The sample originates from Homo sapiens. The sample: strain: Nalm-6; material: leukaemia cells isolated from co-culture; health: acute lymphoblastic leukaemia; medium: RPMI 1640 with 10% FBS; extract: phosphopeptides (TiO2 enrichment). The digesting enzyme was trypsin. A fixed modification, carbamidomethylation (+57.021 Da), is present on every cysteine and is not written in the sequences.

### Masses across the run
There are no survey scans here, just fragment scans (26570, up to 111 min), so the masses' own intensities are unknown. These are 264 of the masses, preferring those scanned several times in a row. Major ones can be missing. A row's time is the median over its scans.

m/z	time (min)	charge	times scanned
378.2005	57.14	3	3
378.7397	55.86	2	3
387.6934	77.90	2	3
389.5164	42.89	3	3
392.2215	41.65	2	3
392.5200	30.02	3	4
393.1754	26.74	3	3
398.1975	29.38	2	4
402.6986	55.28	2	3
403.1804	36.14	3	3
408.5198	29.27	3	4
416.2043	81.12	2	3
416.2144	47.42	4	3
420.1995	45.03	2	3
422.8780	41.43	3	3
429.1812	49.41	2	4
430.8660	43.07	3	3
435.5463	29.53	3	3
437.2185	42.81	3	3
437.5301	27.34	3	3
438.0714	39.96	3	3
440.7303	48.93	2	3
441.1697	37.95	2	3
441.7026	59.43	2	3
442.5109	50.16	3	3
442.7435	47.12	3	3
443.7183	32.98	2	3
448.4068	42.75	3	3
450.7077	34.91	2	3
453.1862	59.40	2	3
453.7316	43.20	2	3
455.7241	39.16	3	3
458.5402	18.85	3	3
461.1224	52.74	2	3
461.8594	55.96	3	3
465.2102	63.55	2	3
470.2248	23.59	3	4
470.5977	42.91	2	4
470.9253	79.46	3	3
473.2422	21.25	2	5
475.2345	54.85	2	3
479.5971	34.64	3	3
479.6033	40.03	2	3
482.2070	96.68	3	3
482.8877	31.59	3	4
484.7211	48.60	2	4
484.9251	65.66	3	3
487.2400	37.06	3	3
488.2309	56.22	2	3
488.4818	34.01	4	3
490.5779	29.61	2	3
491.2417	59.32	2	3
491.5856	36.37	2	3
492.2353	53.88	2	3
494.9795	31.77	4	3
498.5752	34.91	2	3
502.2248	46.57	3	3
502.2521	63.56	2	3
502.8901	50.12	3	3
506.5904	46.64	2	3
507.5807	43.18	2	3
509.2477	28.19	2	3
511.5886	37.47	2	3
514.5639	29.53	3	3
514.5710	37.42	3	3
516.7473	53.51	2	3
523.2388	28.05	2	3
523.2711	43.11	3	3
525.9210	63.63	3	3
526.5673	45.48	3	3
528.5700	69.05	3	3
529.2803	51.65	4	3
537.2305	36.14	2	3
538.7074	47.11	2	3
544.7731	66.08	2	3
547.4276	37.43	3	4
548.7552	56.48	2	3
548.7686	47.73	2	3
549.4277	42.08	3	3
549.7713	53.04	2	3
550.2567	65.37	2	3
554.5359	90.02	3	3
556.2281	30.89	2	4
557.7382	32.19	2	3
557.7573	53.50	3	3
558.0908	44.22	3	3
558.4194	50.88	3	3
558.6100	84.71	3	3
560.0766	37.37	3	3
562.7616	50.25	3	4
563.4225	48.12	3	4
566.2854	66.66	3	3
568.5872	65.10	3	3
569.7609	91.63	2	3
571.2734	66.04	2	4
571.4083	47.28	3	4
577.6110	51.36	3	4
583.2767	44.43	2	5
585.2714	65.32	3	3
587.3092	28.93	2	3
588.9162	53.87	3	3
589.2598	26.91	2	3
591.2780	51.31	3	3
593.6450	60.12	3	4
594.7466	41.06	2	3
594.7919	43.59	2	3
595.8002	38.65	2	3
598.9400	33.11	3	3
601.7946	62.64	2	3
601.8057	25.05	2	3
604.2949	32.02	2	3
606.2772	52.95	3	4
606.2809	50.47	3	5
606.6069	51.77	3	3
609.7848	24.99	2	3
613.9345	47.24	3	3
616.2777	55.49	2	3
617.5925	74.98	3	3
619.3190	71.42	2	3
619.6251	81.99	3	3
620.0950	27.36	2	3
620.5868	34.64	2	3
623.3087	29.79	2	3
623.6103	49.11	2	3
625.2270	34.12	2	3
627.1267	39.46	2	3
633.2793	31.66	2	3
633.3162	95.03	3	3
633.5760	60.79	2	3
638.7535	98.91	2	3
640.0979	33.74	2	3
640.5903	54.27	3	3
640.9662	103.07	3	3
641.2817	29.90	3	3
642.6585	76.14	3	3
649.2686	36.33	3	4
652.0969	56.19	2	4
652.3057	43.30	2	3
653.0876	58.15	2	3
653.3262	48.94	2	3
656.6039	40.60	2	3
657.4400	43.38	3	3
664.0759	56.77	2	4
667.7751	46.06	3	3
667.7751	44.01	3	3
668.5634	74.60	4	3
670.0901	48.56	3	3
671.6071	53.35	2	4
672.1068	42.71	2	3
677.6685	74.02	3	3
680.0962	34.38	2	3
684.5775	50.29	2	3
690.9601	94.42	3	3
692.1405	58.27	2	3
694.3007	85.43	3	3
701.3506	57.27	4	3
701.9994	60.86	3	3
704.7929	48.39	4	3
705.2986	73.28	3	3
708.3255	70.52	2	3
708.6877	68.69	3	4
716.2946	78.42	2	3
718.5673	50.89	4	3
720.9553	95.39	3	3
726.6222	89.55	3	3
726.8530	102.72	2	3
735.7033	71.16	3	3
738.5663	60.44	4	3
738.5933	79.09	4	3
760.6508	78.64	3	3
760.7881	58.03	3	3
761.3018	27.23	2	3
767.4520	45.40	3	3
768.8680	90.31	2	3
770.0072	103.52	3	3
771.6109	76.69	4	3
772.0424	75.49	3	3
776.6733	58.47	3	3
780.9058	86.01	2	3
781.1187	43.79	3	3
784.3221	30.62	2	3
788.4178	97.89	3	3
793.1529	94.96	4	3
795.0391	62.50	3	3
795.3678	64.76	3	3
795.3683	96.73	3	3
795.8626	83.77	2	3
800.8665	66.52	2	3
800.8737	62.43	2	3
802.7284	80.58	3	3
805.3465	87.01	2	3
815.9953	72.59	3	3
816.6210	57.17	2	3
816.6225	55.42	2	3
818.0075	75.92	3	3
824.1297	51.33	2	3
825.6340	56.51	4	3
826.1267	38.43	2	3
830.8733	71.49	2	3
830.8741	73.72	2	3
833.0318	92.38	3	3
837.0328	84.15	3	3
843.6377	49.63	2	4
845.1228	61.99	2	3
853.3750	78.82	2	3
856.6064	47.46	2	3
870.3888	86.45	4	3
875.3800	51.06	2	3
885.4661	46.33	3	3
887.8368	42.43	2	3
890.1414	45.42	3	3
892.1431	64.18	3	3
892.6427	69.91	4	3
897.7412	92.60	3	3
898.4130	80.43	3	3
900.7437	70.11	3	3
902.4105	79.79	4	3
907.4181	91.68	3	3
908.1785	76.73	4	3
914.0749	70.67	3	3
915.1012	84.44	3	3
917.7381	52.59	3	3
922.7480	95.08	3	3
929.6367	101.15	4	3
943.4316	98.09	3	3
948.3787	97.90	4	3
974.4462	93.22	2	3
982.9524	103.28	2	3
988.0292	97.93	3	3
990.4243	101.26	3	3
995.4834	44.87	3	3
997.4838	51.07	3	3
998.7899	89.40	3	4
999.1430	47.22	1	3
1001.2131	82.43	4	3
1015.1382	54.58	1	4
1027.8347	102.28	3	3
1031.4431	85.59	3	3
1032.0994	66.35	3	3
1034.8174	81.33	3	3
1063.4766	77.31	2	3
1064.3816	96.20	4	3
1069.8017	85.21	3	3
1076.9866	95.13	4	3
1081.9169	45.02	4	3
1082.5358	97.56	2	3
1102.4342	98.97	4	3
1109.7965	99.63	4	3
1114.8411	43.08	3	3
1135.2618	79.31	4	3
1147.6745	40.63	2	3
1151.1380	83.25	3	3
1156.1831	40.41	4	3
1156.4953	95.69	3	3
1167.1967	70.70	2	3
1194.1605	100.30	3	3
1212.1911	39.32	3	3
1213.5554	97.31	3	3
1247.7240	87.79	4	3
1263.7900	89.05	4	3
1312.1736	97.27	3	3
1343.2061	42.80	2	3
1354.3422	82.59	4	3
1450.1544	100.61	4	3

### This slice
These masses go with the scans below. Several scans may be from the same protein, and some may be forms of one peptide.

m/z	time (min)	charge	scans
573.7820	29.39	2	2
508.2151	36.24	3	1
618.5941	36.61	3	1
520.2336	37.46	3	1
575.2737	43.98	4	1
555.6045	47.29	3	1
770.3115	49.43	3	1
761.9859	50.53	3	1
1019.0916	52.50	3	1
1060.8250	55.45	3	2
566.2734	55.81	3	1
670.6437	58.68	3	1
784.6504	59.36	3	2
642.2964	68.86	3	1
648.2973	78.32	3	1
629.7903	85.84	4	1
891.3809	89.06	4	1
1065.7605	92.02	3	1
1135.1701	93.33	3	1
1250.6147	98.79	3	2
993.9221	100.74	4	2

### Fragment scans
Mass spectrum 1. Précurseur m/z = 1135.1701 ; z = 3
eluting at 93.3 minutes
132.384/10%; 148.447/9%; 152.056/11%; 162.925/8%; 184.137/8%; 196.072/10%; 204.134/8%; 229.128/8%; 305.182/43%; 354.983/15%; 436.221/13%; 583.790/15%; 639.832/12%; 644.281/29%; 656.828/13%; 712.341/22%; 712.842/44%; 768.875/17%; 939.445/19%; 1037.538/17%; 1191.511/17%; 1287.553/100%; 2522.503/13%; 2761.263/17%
What each peak is:
ion	m/z
y2	204.13
y3	305.18
y4	436.22
y11	1287.55
y11^2	644.28
b9	1037.54
b10^2	583.79
b12^2	712.34
b13^2	768.88
ID: KDIDHETVVEEQIIGENS(+79.97)PPDYSEYMTGK (probable)

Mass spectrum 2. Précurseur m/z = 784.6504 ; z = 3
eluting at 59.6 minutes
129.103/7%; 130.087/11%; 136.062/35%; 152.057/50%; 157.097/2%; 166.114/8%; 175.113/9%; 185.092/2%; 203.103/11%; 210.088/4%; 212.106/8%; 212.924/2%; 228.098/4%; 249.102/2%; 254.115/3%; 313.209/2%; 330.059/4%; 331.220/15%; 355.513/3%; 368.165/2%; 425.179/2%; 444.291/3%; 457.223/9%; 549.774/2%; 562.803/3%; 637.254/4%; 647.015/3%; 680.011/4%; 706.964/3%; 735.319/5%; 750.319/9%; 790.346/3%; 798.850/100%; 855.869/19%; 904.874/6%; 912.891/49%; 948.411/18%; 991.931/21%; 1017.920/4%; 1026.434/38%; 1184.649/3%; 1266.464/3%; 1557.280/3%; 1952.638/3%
What each peak is:
ion	m/z
y2	331.22
y2^2	166.11
y5	735.32
y5^2	368.17
y11^2	750.32
y12^2	798.85
y13^2	855.87
y14^2	912.89
y15^2	948.41
y16^2	991.93
b2	203.10
y2-H2O	313.21
y17-H3PO4^2	1026.43
b2-H2O	185.09
ID: TTS(+79.97)SANNPNLMYQDECDRR (probable)

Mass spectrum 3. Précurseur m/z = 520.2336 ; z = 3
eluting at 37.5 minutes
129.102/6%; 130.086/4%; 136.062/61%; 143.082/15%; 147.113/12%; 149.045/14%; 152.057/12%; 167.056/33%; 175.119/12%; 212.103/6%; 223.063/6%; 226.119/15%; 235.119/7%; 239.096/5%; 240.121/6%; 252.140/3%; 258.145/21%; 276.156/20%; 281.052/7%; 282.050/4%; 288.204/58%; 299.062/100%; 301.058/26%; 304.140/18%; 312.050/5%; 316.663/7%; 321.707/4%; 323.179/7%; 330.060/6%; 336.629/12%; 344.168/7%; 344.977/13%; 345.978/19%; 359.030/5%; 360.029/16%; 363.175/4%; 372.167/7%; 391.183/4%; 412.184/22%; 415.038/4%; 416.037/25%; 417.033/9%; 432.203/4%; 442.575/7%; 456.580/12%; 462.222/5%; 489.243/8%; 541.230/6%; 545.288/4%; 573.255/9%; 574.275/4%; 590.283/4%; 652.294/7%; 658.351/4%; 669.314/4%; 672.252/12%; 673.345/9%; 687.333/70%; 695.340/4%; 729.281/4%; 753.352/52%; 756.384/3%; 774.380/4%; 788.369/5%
What each peak is:
ion	m/z
y1	147.11
y2	276.16
y3	391.18
y4	462.22
y5	590.28
y6	687.33
y6^2	344.17
b2	143.08
b6	672.25
b6^2	336.63
y1-H2O	129.10
y1-NH3	130.09
y2-H2O	258.15
y5-NH3	573.26
y13-H3PO4^2	695.34
b3-H3PO4	212.10
b6-H3PO4	574.28
b7-H3PO4	673.35
internal PQAD	412.18
internal PQADE	541.23
ID: AAS(+79.97)PHQVTPQADEK (secure)

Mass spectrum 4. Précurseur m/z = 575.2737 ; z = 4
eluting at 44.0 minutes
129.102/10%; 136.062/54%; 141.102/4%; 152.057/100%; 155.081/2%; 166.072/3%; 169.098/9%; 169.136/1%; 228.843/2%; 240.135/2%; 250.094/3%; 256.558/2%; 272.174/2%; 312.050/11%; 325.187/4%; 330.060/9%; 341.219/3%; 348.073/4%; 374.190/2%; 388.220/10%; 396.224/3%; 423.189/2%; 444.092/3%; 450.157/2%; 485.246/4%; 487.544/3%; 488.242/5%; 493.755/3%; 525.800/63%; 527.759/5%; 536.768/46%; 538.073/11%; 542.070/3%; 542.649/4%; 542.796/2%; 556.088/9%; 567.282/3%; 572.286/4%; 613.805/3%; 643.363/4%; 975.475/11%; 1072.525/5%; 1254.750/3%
What each peak is:
ion	m/z
y4	388.22
y10	975.48
y10^2	488.24
y11	1072.53
y11^2	536.77
y12^2	572.29
b2	169.10
b4	396.22
y1-H2O	129.10
y11-H2O^2	527.76
a2	141.10
internal PAA	240.14
internal PVQ	325.19
ID: APVQPQQS(+79.97)PAAAPGGTDEKPSGK (probable)

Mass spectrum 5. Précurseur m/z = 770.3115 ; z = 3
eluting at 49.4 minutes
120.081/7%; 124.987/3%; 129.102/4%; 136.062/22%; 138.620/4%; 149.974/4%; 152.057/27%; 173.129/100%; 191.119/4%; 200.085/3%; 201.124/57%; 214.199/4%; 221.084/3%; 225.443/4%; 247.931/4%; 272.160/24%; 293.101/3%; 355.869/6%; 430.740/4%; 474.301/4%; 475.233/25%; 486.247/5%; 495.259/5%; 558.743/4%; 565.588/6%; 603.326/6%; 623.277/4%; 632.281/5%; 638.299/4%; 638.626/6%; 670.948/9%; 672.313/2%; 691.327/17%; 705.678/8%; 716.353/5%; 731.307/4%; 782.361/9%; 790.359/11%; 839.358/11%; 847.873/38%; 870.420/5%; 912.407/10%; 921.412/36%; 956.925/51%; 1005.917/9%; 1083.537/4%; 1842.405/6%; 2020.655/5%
What each peak is:
ion	m/z
y4	475.23
y5	603.33
y7^2	430.74
y8^2	495.26
b2	201.12
b3	272.16
y1-H2O	129.10
y8-H2O^2	486.25
y12-H3PO4^2	691.33
y12-H2O^2	731.31
y14-H3PO4^2	839.36
y17-H3PO4^2	1005.92
a2	173.13
F immonium	120.08
ID: SLAFDS(+79.97)EHS(+79.97)ADEKEKPCAK (probable)

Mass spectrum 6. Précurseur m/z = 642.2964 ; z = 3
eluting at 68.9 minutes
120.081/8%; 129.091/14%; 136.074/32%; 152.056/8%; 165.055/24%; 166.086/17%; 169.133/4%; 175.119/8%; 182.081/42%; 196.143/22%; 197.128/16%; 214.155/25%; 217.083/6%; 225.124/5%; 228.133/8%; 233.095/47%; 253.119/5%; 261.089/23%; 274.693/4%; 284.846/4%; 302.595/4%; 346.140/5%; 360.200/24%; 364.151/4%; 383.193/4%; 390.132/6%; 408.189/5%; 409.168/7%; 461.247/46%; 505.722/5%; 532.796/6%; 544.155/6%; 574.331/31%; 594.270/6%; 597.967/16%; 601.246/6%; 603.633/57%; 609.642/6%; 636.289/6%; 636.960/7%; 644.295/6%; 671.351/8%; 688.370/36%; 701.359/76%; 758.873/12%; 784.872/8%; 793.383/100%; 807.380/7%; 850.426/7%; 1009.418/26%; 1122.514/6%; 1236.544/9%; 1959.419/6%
What each peak is:
ion	m/z
y1	175.12
y3	360.20
y4	461.25
y5	574.33
y6	688.37
y12^2	701.36
y13^2	758.87
y6-NH3	671.35
y14-H3PO4^2	793.38
b2-NH3	225.12
a2	214.16
precursor-H3PO4^3	609.64
precursor-H2O^3	636.29
internal LN	228.13
ID: QIS(+79.97)DGEREELNLTANR (secure)

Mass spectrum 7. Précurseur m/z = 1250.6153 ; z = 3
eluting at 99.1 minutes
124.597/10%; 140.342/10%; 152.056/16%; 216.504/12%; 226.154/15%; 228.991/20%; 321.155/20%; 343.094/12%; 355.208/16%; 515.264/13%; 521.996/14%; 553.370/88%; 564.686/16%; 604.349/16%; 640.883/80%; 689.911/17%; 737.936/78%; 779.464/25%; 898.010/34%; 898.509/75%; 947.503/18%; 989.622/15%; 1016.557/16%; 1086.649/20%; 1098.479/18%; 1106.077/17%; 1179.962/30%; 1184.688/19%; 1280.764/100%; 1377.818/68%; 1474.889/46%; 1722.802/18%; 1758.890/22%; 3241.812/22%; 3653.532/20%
What each peak is:
ion	m/z
y5	553.37
y7	779.46
y10	1086.65
y12	1280.76
y12^2	640.88
y13	1377.82
y14	1474.89
y14^2	737.94
b2	226.15
b5	604.35
y18-H3PO4^2	898.01
ID: KPSKYPLCSADAAVSTT(+79.97)PPGS(+79.97)PPPPPPLPEPPVLK (outside chance) or KPSKYPLCSADAAVS(+79.97)TTPPGS(+79.97)PPPPPPLPEPPVLK (outside chance) or KPSKYPLCSADAAVST(+79.97)TPPGS(+79.97)PPPPPPLPEPPVLK (outside chance) or KPSKYPLCS(+79.97)ADAAVSTTPPGS(+79.97)PPPPPPLPEPPVLK (outside chance)
These differ only in where the modification sits.

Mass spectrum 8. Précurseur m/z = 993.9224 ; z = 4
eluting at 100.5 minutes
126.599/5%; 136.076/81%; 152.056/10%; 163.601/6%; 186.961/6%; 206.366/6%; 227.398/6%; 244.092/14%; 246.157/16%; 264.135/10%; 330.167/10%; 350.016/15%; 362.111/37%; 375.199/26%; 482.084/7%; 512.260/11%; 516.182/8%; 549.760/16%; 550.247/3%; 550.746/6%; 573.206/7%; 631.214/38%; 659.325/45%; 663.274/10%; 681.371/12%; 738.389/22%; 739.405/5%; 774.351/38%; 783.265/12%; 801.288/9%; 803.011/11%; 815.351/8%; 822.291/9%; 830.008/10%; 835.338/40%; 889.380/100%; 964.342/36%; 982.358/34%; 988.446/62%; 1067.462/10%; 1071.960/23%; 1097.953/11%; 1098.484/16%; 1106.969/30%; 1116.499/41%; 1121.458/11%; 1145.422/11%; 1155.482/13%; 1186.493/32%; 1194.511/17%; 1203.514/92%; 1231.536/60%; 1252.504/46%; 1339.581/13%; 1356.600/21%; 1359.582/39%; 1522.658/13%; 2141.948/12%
What each peak is:
ion	m/z
y2	246.16
y3	375.20
y4	512.26
y5	659.33
y5^2	330.17
y6	774.35
y7	889.38
y8	988.45
y9	1116.50
y10	1231.54
y11	1359.58
y12	1522.66
y18^2	1071.96
y21^2	1252.50
y21^3	835.34
b12	1186.49
b14	1356.60
y9-H2O	1098.48
y9-H2O^2	549.76
y9-NH3^2	550.25
y21-H3PO4^2	1203.51
b14-NH3	1339.58
internal EN	244.09
internal PPS(+79.97)	362.11
internal PPS(+79.97)PG	516.18
internal PPS(+79.97)PGD	631.21
Y immonium	136.08
ID: AGPTLTDENGDDLGLPPS(+79.97)PGDTSYYQDQVDDFHEAR (probable)

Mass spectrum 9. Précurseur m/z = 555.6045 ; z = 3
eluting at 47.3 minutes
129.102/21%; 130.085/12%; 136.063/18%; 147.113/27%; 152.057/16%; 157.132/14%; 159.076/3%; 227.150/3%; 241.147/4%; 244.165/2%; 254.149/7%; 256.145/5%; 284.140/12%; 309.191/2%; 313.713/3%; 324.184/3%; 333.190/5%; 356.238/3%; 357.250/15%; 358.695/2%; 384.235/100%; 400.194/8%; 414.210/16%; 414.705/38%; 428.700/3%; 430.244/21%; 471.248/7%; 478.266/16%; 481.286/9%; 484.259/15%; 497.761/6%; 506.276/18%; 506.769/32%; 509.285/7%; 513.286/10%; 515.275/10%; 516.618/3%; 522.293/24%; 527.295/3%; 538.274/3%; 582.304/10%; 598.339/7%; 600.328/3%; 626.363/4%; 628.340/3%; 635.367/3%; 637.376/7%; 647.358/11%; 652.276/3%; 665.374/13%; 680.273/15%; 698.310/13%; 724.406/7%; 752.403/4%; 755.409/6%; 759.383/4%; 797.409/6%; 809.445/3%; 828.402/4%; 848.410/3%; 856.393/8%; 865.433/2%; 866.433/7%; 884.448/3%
What each peak is:
ion	m/z
y1	147.11
y3	357.25
y6	698.31
y8	856.39
y8^2	428.70
b3	384.24
b4	481.29
b4^2	241.15
b6	665.37
b6^2	333.19
b7	752.40
b10^2	484.26
y1-H2O	129.10
y1-NH3	130.09
y6-H3PO4	600.33
b6-H2O	647.36
b6-H2O^2	324.18
a3	356.24
a6	637.38
a7	724.41
ID: RINPPSSGGTSSS(+79.97)PIK (favoured) or RINPPSSGGTS(+79.97)SSPIK (outside chance) or RINPPSSGGTSS(+79.97)SPIK (outside chance)
These differ only in where the modification sits.

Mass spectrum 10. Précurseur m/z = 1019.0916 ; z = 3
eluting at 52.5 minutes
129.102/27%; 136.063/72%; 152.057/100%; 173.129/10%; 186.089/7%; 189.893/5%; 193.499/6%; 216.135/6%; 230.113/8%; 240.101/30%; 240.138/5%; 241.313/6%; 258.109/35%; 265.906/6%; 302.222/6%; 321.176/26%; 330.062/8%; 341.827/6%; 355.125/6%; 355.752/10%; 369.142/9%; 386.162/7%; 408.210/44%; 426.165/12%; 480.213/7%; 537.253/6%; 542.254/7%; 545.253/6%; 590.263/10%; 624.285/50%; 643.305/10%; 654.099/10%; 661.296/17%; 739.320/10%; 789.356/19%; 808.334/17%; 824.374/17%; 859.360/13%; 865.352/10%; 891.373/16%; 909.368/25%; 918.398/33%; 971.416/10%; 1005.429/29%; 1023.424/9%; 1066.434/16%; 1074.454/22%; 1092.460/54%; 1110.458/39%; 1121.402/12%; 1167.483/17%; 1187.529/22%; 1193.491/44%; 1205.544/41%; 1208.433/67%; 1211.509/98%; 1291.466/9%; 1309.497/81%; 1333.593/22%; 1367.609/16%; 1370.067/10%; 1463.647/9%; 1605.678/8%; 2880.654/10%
What each peak is:
ion	m/z
y3	321.18
y4	408.21
y5	537.25
y6	624.29
y7	739.32
y10	1121.40
y11	1208.43
y12	1309.50
b2	216.14
b4^2	230.11
b5	590.26
b6	661.30
b7	789.36
b8	918.40
b9	1005.43
b10	1092.46
b11	1205.54
b12	1333.59
b15^2	824.37
y1-H2O	129.10
y8-H3PO4	808.33
y9-H3PO4	909.37
y10-H3PO4	1023.42
y11-H3PO4	1110.46
y12-H3PO4	1211.51
y12-H2O	1291.47
y14-H3PO4	1367.61
b10-H2O	1074.45
b11-H2O	1187.53
internal QG	186.09
internal QE	258.11
ID: SKENMAQESSIQEQGVTSNTS(+79.97)DSESSSK (probable) or SKENMAQESSIQEQGVTSNT(+79.97)SDSESSSK (outside chance)
These differ only in where the modification sits.

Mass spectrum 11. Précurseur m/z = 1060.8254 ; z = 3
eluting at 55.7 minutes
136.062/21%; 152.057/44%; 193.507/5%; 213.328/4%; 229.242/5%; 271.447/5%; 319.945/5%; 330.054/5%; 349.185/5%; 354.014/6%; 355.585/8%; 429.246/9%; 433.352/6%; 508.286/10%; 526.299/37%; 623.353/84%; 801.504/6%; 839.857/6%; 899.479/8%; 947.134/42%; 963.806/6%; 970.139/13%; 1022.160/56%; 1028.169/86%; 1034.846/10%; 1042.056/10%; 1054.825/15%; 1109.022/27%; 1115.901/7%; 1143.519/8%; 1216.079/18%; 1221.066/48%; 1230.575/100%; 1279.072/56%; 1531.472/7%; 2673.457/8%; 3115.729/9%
What each peak is:
ion	m/z
y4	429.25
y5	526.30
y6	623.35
y18^2	899.48
y20^2	1042.06
y28^3	947.13
b25-H3PO4^2	1230.58
precursor-H3PO4^3	1028.17
precursor-H2O^3	1054.83
internal PPPG	349.19
ID: SSS(+79.97)PAGETEGDREPQARPGEGTAPLPPPGQK (outside chance) or S(+79.97)SSPAGETEGDREPQARPGEGTAPLPPPGQK (outside chance) or SS(+79.97)SPAGETEGDREPQARPGEGTAPLPPPGQK (outside chance)
These differ only in where the modification sits.

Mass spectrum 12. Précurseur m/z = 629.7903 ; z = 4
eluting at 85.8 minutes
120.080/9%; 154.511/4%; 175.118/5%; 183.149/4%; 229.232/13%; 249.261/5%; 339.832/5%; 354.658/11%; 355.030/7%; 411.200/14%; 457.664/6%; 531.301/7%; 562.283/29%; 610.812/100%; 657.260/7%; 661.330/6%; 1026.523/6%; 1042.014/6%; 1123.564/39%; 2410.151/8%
What each peak is:
ion	m/z
y1	175.12
y4	531.30
y9	1026.52
y10	1123.56
y10^2	562.28
y11^2	610.81
y12^2	661.33
b6-H3PO4	657.26
F immonium	120.08
ID: FHDTSS(+79.97)PLMVTPPSAEAHWAVR (favoured) or FHDTS(+79.97)SPLMVTPPSAEAHWAVR (outside chance) or FHDT(+79.97)SSPLMVTPPSAEAHWAVR (outside chance)
These differ only in where the modification sits.

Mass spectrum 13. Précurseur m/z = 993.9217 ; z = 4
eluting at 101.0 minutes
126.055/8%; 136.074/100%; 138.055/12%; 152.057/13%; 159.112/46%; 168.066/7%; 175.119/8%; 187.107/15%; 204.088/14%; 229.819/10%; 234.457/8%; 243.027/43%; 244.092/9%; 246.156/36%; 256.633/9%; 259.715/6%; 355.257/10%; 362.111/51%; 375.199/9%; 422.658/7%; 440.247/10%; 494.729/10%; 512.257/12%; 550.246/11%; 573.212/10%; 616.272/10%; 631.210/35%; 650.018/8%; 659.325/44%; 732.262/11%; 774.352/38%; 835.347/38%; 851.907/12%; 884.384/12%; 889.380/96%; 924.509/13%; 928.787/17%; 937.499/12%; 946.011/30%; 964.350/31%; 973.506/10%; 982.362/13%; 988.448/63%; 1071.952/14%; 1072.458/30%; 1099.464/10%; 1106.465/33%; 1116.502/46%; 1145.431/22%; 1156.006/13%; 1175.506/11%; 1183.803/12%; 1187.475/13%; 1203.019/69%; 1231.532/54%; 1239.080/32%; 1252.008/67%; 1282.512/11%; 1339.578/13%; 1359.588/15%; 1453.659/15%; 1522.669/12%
Same precursor as scan 8. Recurring here: scan 8's y6, y7, y8, y9, y10, y11, y18^2 and y21^3.
What each peak is:
ion	m/z
y1	175.12
y2	246.16
y3	375.20
y4	512.26
y4^2	256.63
y5	659.33
y6	774.35
y7	889.38
y8	988.45
y8^2	494.73
y9	1116.50
y10	1231.53
y10^2	616.27
y11	1359.59
y18^2	1071.95
y21^3	835.35
y29^3	1106.47
b5	440.25
y9-NH3^2	550.25
internal EN	244.09
internal PPS(+79.97)	362.11
internal PPS(+79.97)PGD	631.21
Y immonium	136.07
y18^2 13C	1072.46
ID: AGPTLTDENGDDLGLPPS(+79.97)PGDTSYYQDQVDDFHEAR (probable)

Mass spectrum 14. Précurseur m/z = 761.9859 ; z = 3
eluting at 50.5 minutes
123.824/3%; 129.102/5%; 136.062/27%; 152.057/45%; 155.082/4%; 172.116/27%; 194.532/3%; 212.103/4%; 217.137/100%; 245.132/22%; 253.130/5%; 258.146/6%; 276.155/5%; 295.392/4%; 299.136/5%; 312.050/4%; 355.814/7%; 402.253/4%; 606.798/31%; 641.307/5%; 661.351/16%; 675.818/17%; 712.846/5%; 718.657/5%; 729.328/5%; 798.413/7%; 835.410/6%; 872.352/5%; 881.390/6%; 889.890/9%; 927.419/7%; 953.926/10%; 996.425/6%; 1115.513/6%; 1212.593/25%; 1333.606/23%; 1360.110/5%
What each peak is:
ion	m/z
y2	276.16
y6	661.35
y7	798.41
y10	1115.51
y11	1212.59
y11^2	606.80
b2	245.13
y1-H2O	129.10
y2-H2O	258.15
y12-H3PO4^2	641.31
a2	217.14
precursor-H3PO4^3	729.33
ID: MLENTDNSS(+79.97)PSTEHSQGLEK (probable)

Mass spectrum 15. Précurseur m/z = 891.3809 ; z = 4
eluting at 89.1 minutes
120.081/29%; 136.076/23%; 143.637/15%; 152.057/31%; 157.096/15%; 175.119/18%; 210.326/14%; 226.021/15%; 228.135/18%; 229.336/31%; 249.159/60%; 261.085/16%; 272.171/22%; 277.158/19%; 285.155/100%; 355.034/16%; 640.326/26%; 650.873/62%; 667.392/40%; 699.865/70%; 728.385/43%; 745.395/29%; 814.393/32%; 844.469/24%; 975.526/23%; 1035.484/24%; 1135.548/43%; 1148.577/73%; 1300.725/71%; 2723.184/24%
What each peak is:
ion	m/z
y1	175.12
y2	272.17
y6	728.39
b2	277.16
b9	1035.48
b10	1148.58
b11^2	640.33
y14-H3PO4^2	814.39
a2	249.16
F immonium	120.08
Y immonium	136.08
ID: LYSAVKEDELMEFS(+79.97)DLES(+79.97)DSEEKPCAKPR (uncertain) or LYSAVKEDELMEFS(+79.97)DLESDS(+79.97)EEKPCAKPR (outside chance)
These differ only in where the modification sits.

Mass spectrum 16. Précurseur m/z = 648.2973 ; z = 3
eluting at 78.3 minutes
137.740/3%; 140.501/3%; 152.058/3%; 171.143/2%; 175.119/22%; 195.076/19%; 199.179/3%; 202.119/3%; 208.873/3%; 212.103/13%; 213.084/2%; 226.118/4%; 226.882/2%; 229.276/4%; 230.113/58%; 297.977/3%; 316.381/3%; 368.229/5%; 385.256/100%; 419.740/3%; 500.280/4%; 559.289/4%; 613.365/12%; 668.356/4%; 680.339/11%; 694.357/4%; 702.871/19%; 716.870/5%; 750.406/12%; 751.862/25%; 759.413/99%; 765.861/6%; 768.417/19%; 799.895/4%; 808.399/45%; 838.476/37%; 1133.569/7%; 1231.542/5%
What each peak is:
ion	m/z
y1	175.12
y3	385.26
y4	500.28
y5	613.37
y7	838.48
y7^2	419.74
b2	230.11
y3-NH3	368.23
y12-H3PO4^2	668.36
y13-H3PO4^2	751.86
y14-H3PO4^2	808.40
b2-H2O	212.10
b2-NH3	213.08
a2	202.12
internal PQ	226.12
ID: TQLS(+79.97)QGRSS(+79.97)PQLDPLR (probable) or TQLS(+79.97)QGRS(+79.97)SPQLDPLR (outside chance)
These differ only in where the modification sits.

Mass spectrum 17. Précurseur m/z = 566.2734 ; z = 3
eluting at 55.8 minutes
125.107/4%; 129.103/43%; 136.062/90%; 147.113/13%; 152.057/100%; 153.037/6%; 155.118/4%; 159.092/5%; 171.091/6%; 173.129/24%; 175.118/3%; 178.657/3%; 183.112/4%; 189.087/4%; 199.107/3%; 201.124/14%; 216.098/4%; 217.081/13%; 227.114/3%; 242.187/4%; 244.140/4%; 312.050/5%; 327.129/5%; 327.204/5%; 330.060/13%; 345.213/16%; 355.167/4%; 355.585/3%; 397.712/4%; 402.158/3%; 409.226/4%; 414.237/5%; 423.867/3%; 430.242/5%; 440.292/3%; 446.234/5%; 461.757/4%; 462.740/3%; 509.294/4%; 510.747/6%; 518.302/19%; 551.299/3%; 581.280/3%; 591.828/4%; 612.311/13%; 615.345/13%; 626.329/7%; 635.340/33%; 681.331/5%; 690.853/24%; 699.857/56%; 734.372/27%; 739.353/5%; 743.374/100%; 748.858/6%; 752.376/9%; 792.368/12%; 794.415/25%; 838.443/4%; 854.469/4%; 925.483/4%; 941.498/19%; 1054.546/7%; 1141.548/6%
What each peak is: nothing assigned
ID: no peptide assigned

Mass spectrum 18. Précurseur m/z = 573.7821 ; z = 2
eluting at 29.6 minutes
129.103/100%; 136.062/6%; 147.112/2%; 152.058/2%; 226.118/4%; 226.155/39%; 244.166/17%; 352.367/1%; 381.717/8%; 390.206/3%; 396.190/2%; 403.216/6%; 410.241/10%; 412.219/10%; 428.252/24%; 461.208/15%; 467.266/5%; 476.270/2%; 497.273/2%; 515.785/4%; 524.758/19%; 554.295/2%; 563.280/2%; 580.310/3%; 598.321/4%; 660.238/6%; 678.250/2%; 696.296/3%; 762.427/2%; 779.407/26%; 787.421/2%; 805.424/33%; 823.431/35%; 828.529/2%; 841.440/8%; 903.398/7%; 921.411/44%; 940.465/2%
What each peak is: nothing assigned
ID: unknown

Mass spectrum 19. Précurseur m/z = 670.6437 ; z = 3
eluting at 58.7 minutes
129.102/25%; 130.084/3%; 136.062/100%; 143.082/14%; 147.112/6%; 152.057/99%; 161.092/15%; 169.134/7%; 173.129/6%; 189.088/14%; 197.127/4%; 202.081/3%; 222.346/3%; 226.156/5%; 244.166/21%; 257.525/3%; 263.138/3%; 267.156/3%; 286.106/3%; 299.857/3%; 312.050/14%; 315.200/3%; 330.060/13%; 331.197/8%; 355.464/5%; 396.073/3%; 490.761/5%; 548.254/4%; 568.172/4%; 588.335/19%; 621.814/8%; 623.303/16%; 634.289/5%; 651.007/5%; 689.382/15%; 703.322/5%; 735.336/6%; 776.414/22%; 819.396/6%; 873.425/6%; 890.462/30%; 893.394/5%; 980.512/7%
What each peak is:
ion	m/z
y1	147.11
y2	244.17
y3	331.20
y6	588.34
y7	689.38
y8	776.41
y9	890.46
b2	189.09
y1-H2O	129.10
y1-NH3	130.08
y2-H2O	226.16
y9-NH3	873.43
b8-H3PO4	735.34
a2	161.09
ID: STPSHGS(+79.97)VSSLNSTGSLSPK (uncertain) or STPSHGSVS(+79.97)SLNSTGSLSPK (outside chance) or STPS(+79.97)HGSVSSLNSTGSLSPK (outside chance) or STPSHGSVSS(+79.97)LNSTGSLSPK (outside chance)
These differ only in where the modification sits.

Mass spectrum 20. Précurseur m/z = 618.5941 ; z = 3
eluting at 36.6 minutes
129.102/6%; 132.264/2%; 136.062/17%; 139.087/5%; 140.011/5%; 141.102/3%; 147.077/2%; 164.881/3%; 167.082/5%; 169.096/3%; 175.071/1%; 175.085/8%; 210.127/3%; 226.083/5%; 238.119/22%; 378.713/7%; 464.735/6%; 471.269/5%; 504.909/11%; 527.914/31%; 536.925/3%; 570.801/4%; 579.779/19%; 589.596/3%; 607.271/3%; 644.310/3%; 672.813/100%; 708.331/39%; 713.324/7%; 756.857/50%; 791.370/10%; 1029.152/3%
What each peak is:
ion	m/z
y4	471.27
y6^2	378.71
y8^2	464.74
y10^2	579.78
y12^2	672.81
y13^2	708.33
y14^2	756.86
y14^3	504.91
b2	175.07
y15-H3PO4^2	791.37
a2	147.08
internal PA-CO	141.10
internal PA	169.10
ID: SSS(+79.97)PAGETEGDREPQAR (secure)

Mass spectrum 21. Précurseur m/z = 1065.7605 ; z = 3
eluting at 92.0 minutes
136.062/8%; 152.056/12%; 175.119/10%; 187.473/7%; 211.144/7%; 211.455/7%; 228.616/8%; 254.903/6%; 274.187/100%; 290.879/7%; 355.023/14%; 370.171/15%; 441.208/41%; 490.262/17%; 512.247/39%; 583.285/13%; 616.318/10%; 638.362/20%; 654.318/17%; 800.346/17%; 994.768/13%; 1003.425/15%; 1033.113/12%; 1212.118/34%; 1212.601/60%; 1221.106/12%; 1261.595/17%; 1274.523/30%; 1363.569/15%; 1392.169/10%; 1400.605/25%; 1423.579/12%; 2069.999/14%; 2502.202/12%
What each peak is:
ion	m/z
y1	175.12
y2	274.19
y4	490.26
b13	1400.61
y9-H3PO4	1003.43
y24-H3PO4^2	1363.57
precursor-H3PO4^3	1033.11
ID: AGQDMGLEHGFEKPLDS(+79.97)AMS(+79.97)AEEDTDVR (uncertain)

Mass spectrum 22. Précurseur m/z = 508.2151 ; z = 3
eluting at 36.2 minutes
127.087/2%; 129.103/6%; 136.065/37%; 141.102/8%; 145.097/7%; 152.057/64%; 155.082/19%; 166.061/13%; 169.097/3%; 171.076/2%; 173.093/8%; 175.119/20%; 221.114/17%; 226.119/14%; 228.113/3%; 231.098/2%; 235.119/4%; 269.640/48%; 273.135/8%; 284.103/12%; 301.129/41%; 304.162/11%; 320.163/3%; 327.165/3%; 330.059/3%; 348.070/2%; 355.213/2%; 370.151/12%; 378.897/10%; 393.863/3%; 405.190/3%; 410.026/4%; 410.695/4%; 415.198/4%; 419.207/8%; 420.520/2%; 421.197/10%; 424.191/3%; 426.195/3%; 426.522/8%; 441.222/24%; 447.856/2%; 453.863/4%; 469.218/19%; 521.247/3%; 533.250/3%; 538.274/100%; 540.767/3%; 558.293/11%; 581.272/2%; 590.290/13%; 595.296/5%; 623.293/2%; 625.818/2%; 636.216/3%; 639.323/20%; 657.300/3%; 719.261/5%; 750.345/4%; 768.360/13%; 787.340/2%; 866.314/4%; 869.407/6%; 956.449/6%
What each peak is:
ion	m/z
y1	175.12
y2	304.16
y3	441.22
y3^2	221.11
y4	538.27
y4^2	269.64
y5	639.32
y5^2	320.16
y6	768.36
y7	869.41
y8	956.45
y11^3	453.86
b2	301.13
b4^2	284.10
y3-NH3	424.19
y4-NH3	521.25
y6-H2O	750.35
b3-H3PO4	370.15
b4-H3PO4	469.22
b5-H2O	636.22
b6-H3PO4	657.30
b7-H2O	866.31
a2	273.14
internal TE	231.10
internal PH	235.12
ID: YHS(+79.97)VSTETPHER (secure)

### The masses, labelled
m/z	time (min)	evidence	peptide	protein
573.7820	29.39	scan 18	no label	-
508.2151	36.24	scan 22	YHS(+79.97)VSTETPHER	TBC1D1
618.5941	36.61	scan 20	SSS(+79.97)PAGETEGDREPQAR	DIDO1
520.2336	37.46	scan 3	AAS(+79.97)PHQVTPQADEK	NSD1
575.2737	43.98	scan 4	APVQPQQS(+79.97)PAAAPGGTDEKPSGK	PSMD2
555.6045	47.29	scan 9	RINPPSSGGTSSS(+79.97)PIK (site uncertain)	POU2F1
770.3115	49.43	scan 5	SLAFDS(+79.97)EHS(+79.97)ADEKEKPCAK	NSD1
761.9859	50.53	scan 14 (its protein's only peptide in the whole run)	MLENTDNSS(+79.97)PSTEHSQGLEK	ZC3HAV1L (rests on one peptide)
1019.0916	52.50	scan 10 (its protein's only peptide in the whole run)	SKENMAQESSIQEQGVTSNTS(+79.97)DSESSSK (site uncertain)	DLG3 (or a close relative) (rests on one peptide)
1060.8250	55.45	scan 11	SSS(+79.97)PAGETEGDREPQARPGEGTAPLPPPGQK (only a guess)	DIDO1, if the peptide is right
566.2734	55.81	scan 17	no label	-
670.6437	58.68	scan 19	STPSHGS(+79.97)VSSLNSTGSLSPK (site uncertain)	EPS15L1
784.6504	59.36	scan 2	TTS(+79.97)SANNPNLMYQDECDRR	DDX17
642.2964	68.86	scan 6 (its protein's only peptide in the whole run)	QIS(+79.97)DGEREELNLTANR	BAG2 (rests on one peptide)
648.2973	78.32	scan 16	TQLS(+79.97)QGRSS(+79.97)PQLDPLR (site uncertain)	LSM14A
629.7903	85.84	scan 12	FHDTSS(+79.97)PLMVTPPSAEAHWAVR (site uncertain)	EPS15L1
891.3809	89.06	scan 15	LYSAVKEDELMEFS(+79.97)DLES(+79.97)DSEEKPCAKPR (site uncertain)	CHD7
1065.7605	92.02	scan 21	AGQDMGLEHGFEKPLDS(+79.97)AMS(+79.97)AEEDTDVR (uncertain)	MPHOSPH8, if the peptide is right
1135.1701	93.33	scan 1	KDIDHETVVEEQIIGENS(+79.97)PPDYSEYMTGK	YY1
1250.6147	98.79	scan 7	KPSKYPLCSADAAVSTT(+79.97)PPGS(+79.97)PPPPPPLPEPPVLK (only a guess)	DIDO1, if the peptide is right
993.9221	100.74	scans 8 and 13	AGPTLTDENGDDLGLPPS(+79.97)PGDTSYYQDQVDDFHEAR	UTP3

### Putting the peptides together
- Scans 3 and 5: 2 peptides of Histone-lysine N-methyltransferase, H3 lysine-36 specific (NSD1, Q96L73). These scans cover residues 478-496 and 2469-2482 of its 2696 residues.
- Scans 12 and 19: 2 peptides of Epidermal growth factor receptor substrate 15-like 1 (EPS15L1, Q9UBC2). These scans cover residues 103-124 and 238-257 of its 864 residues.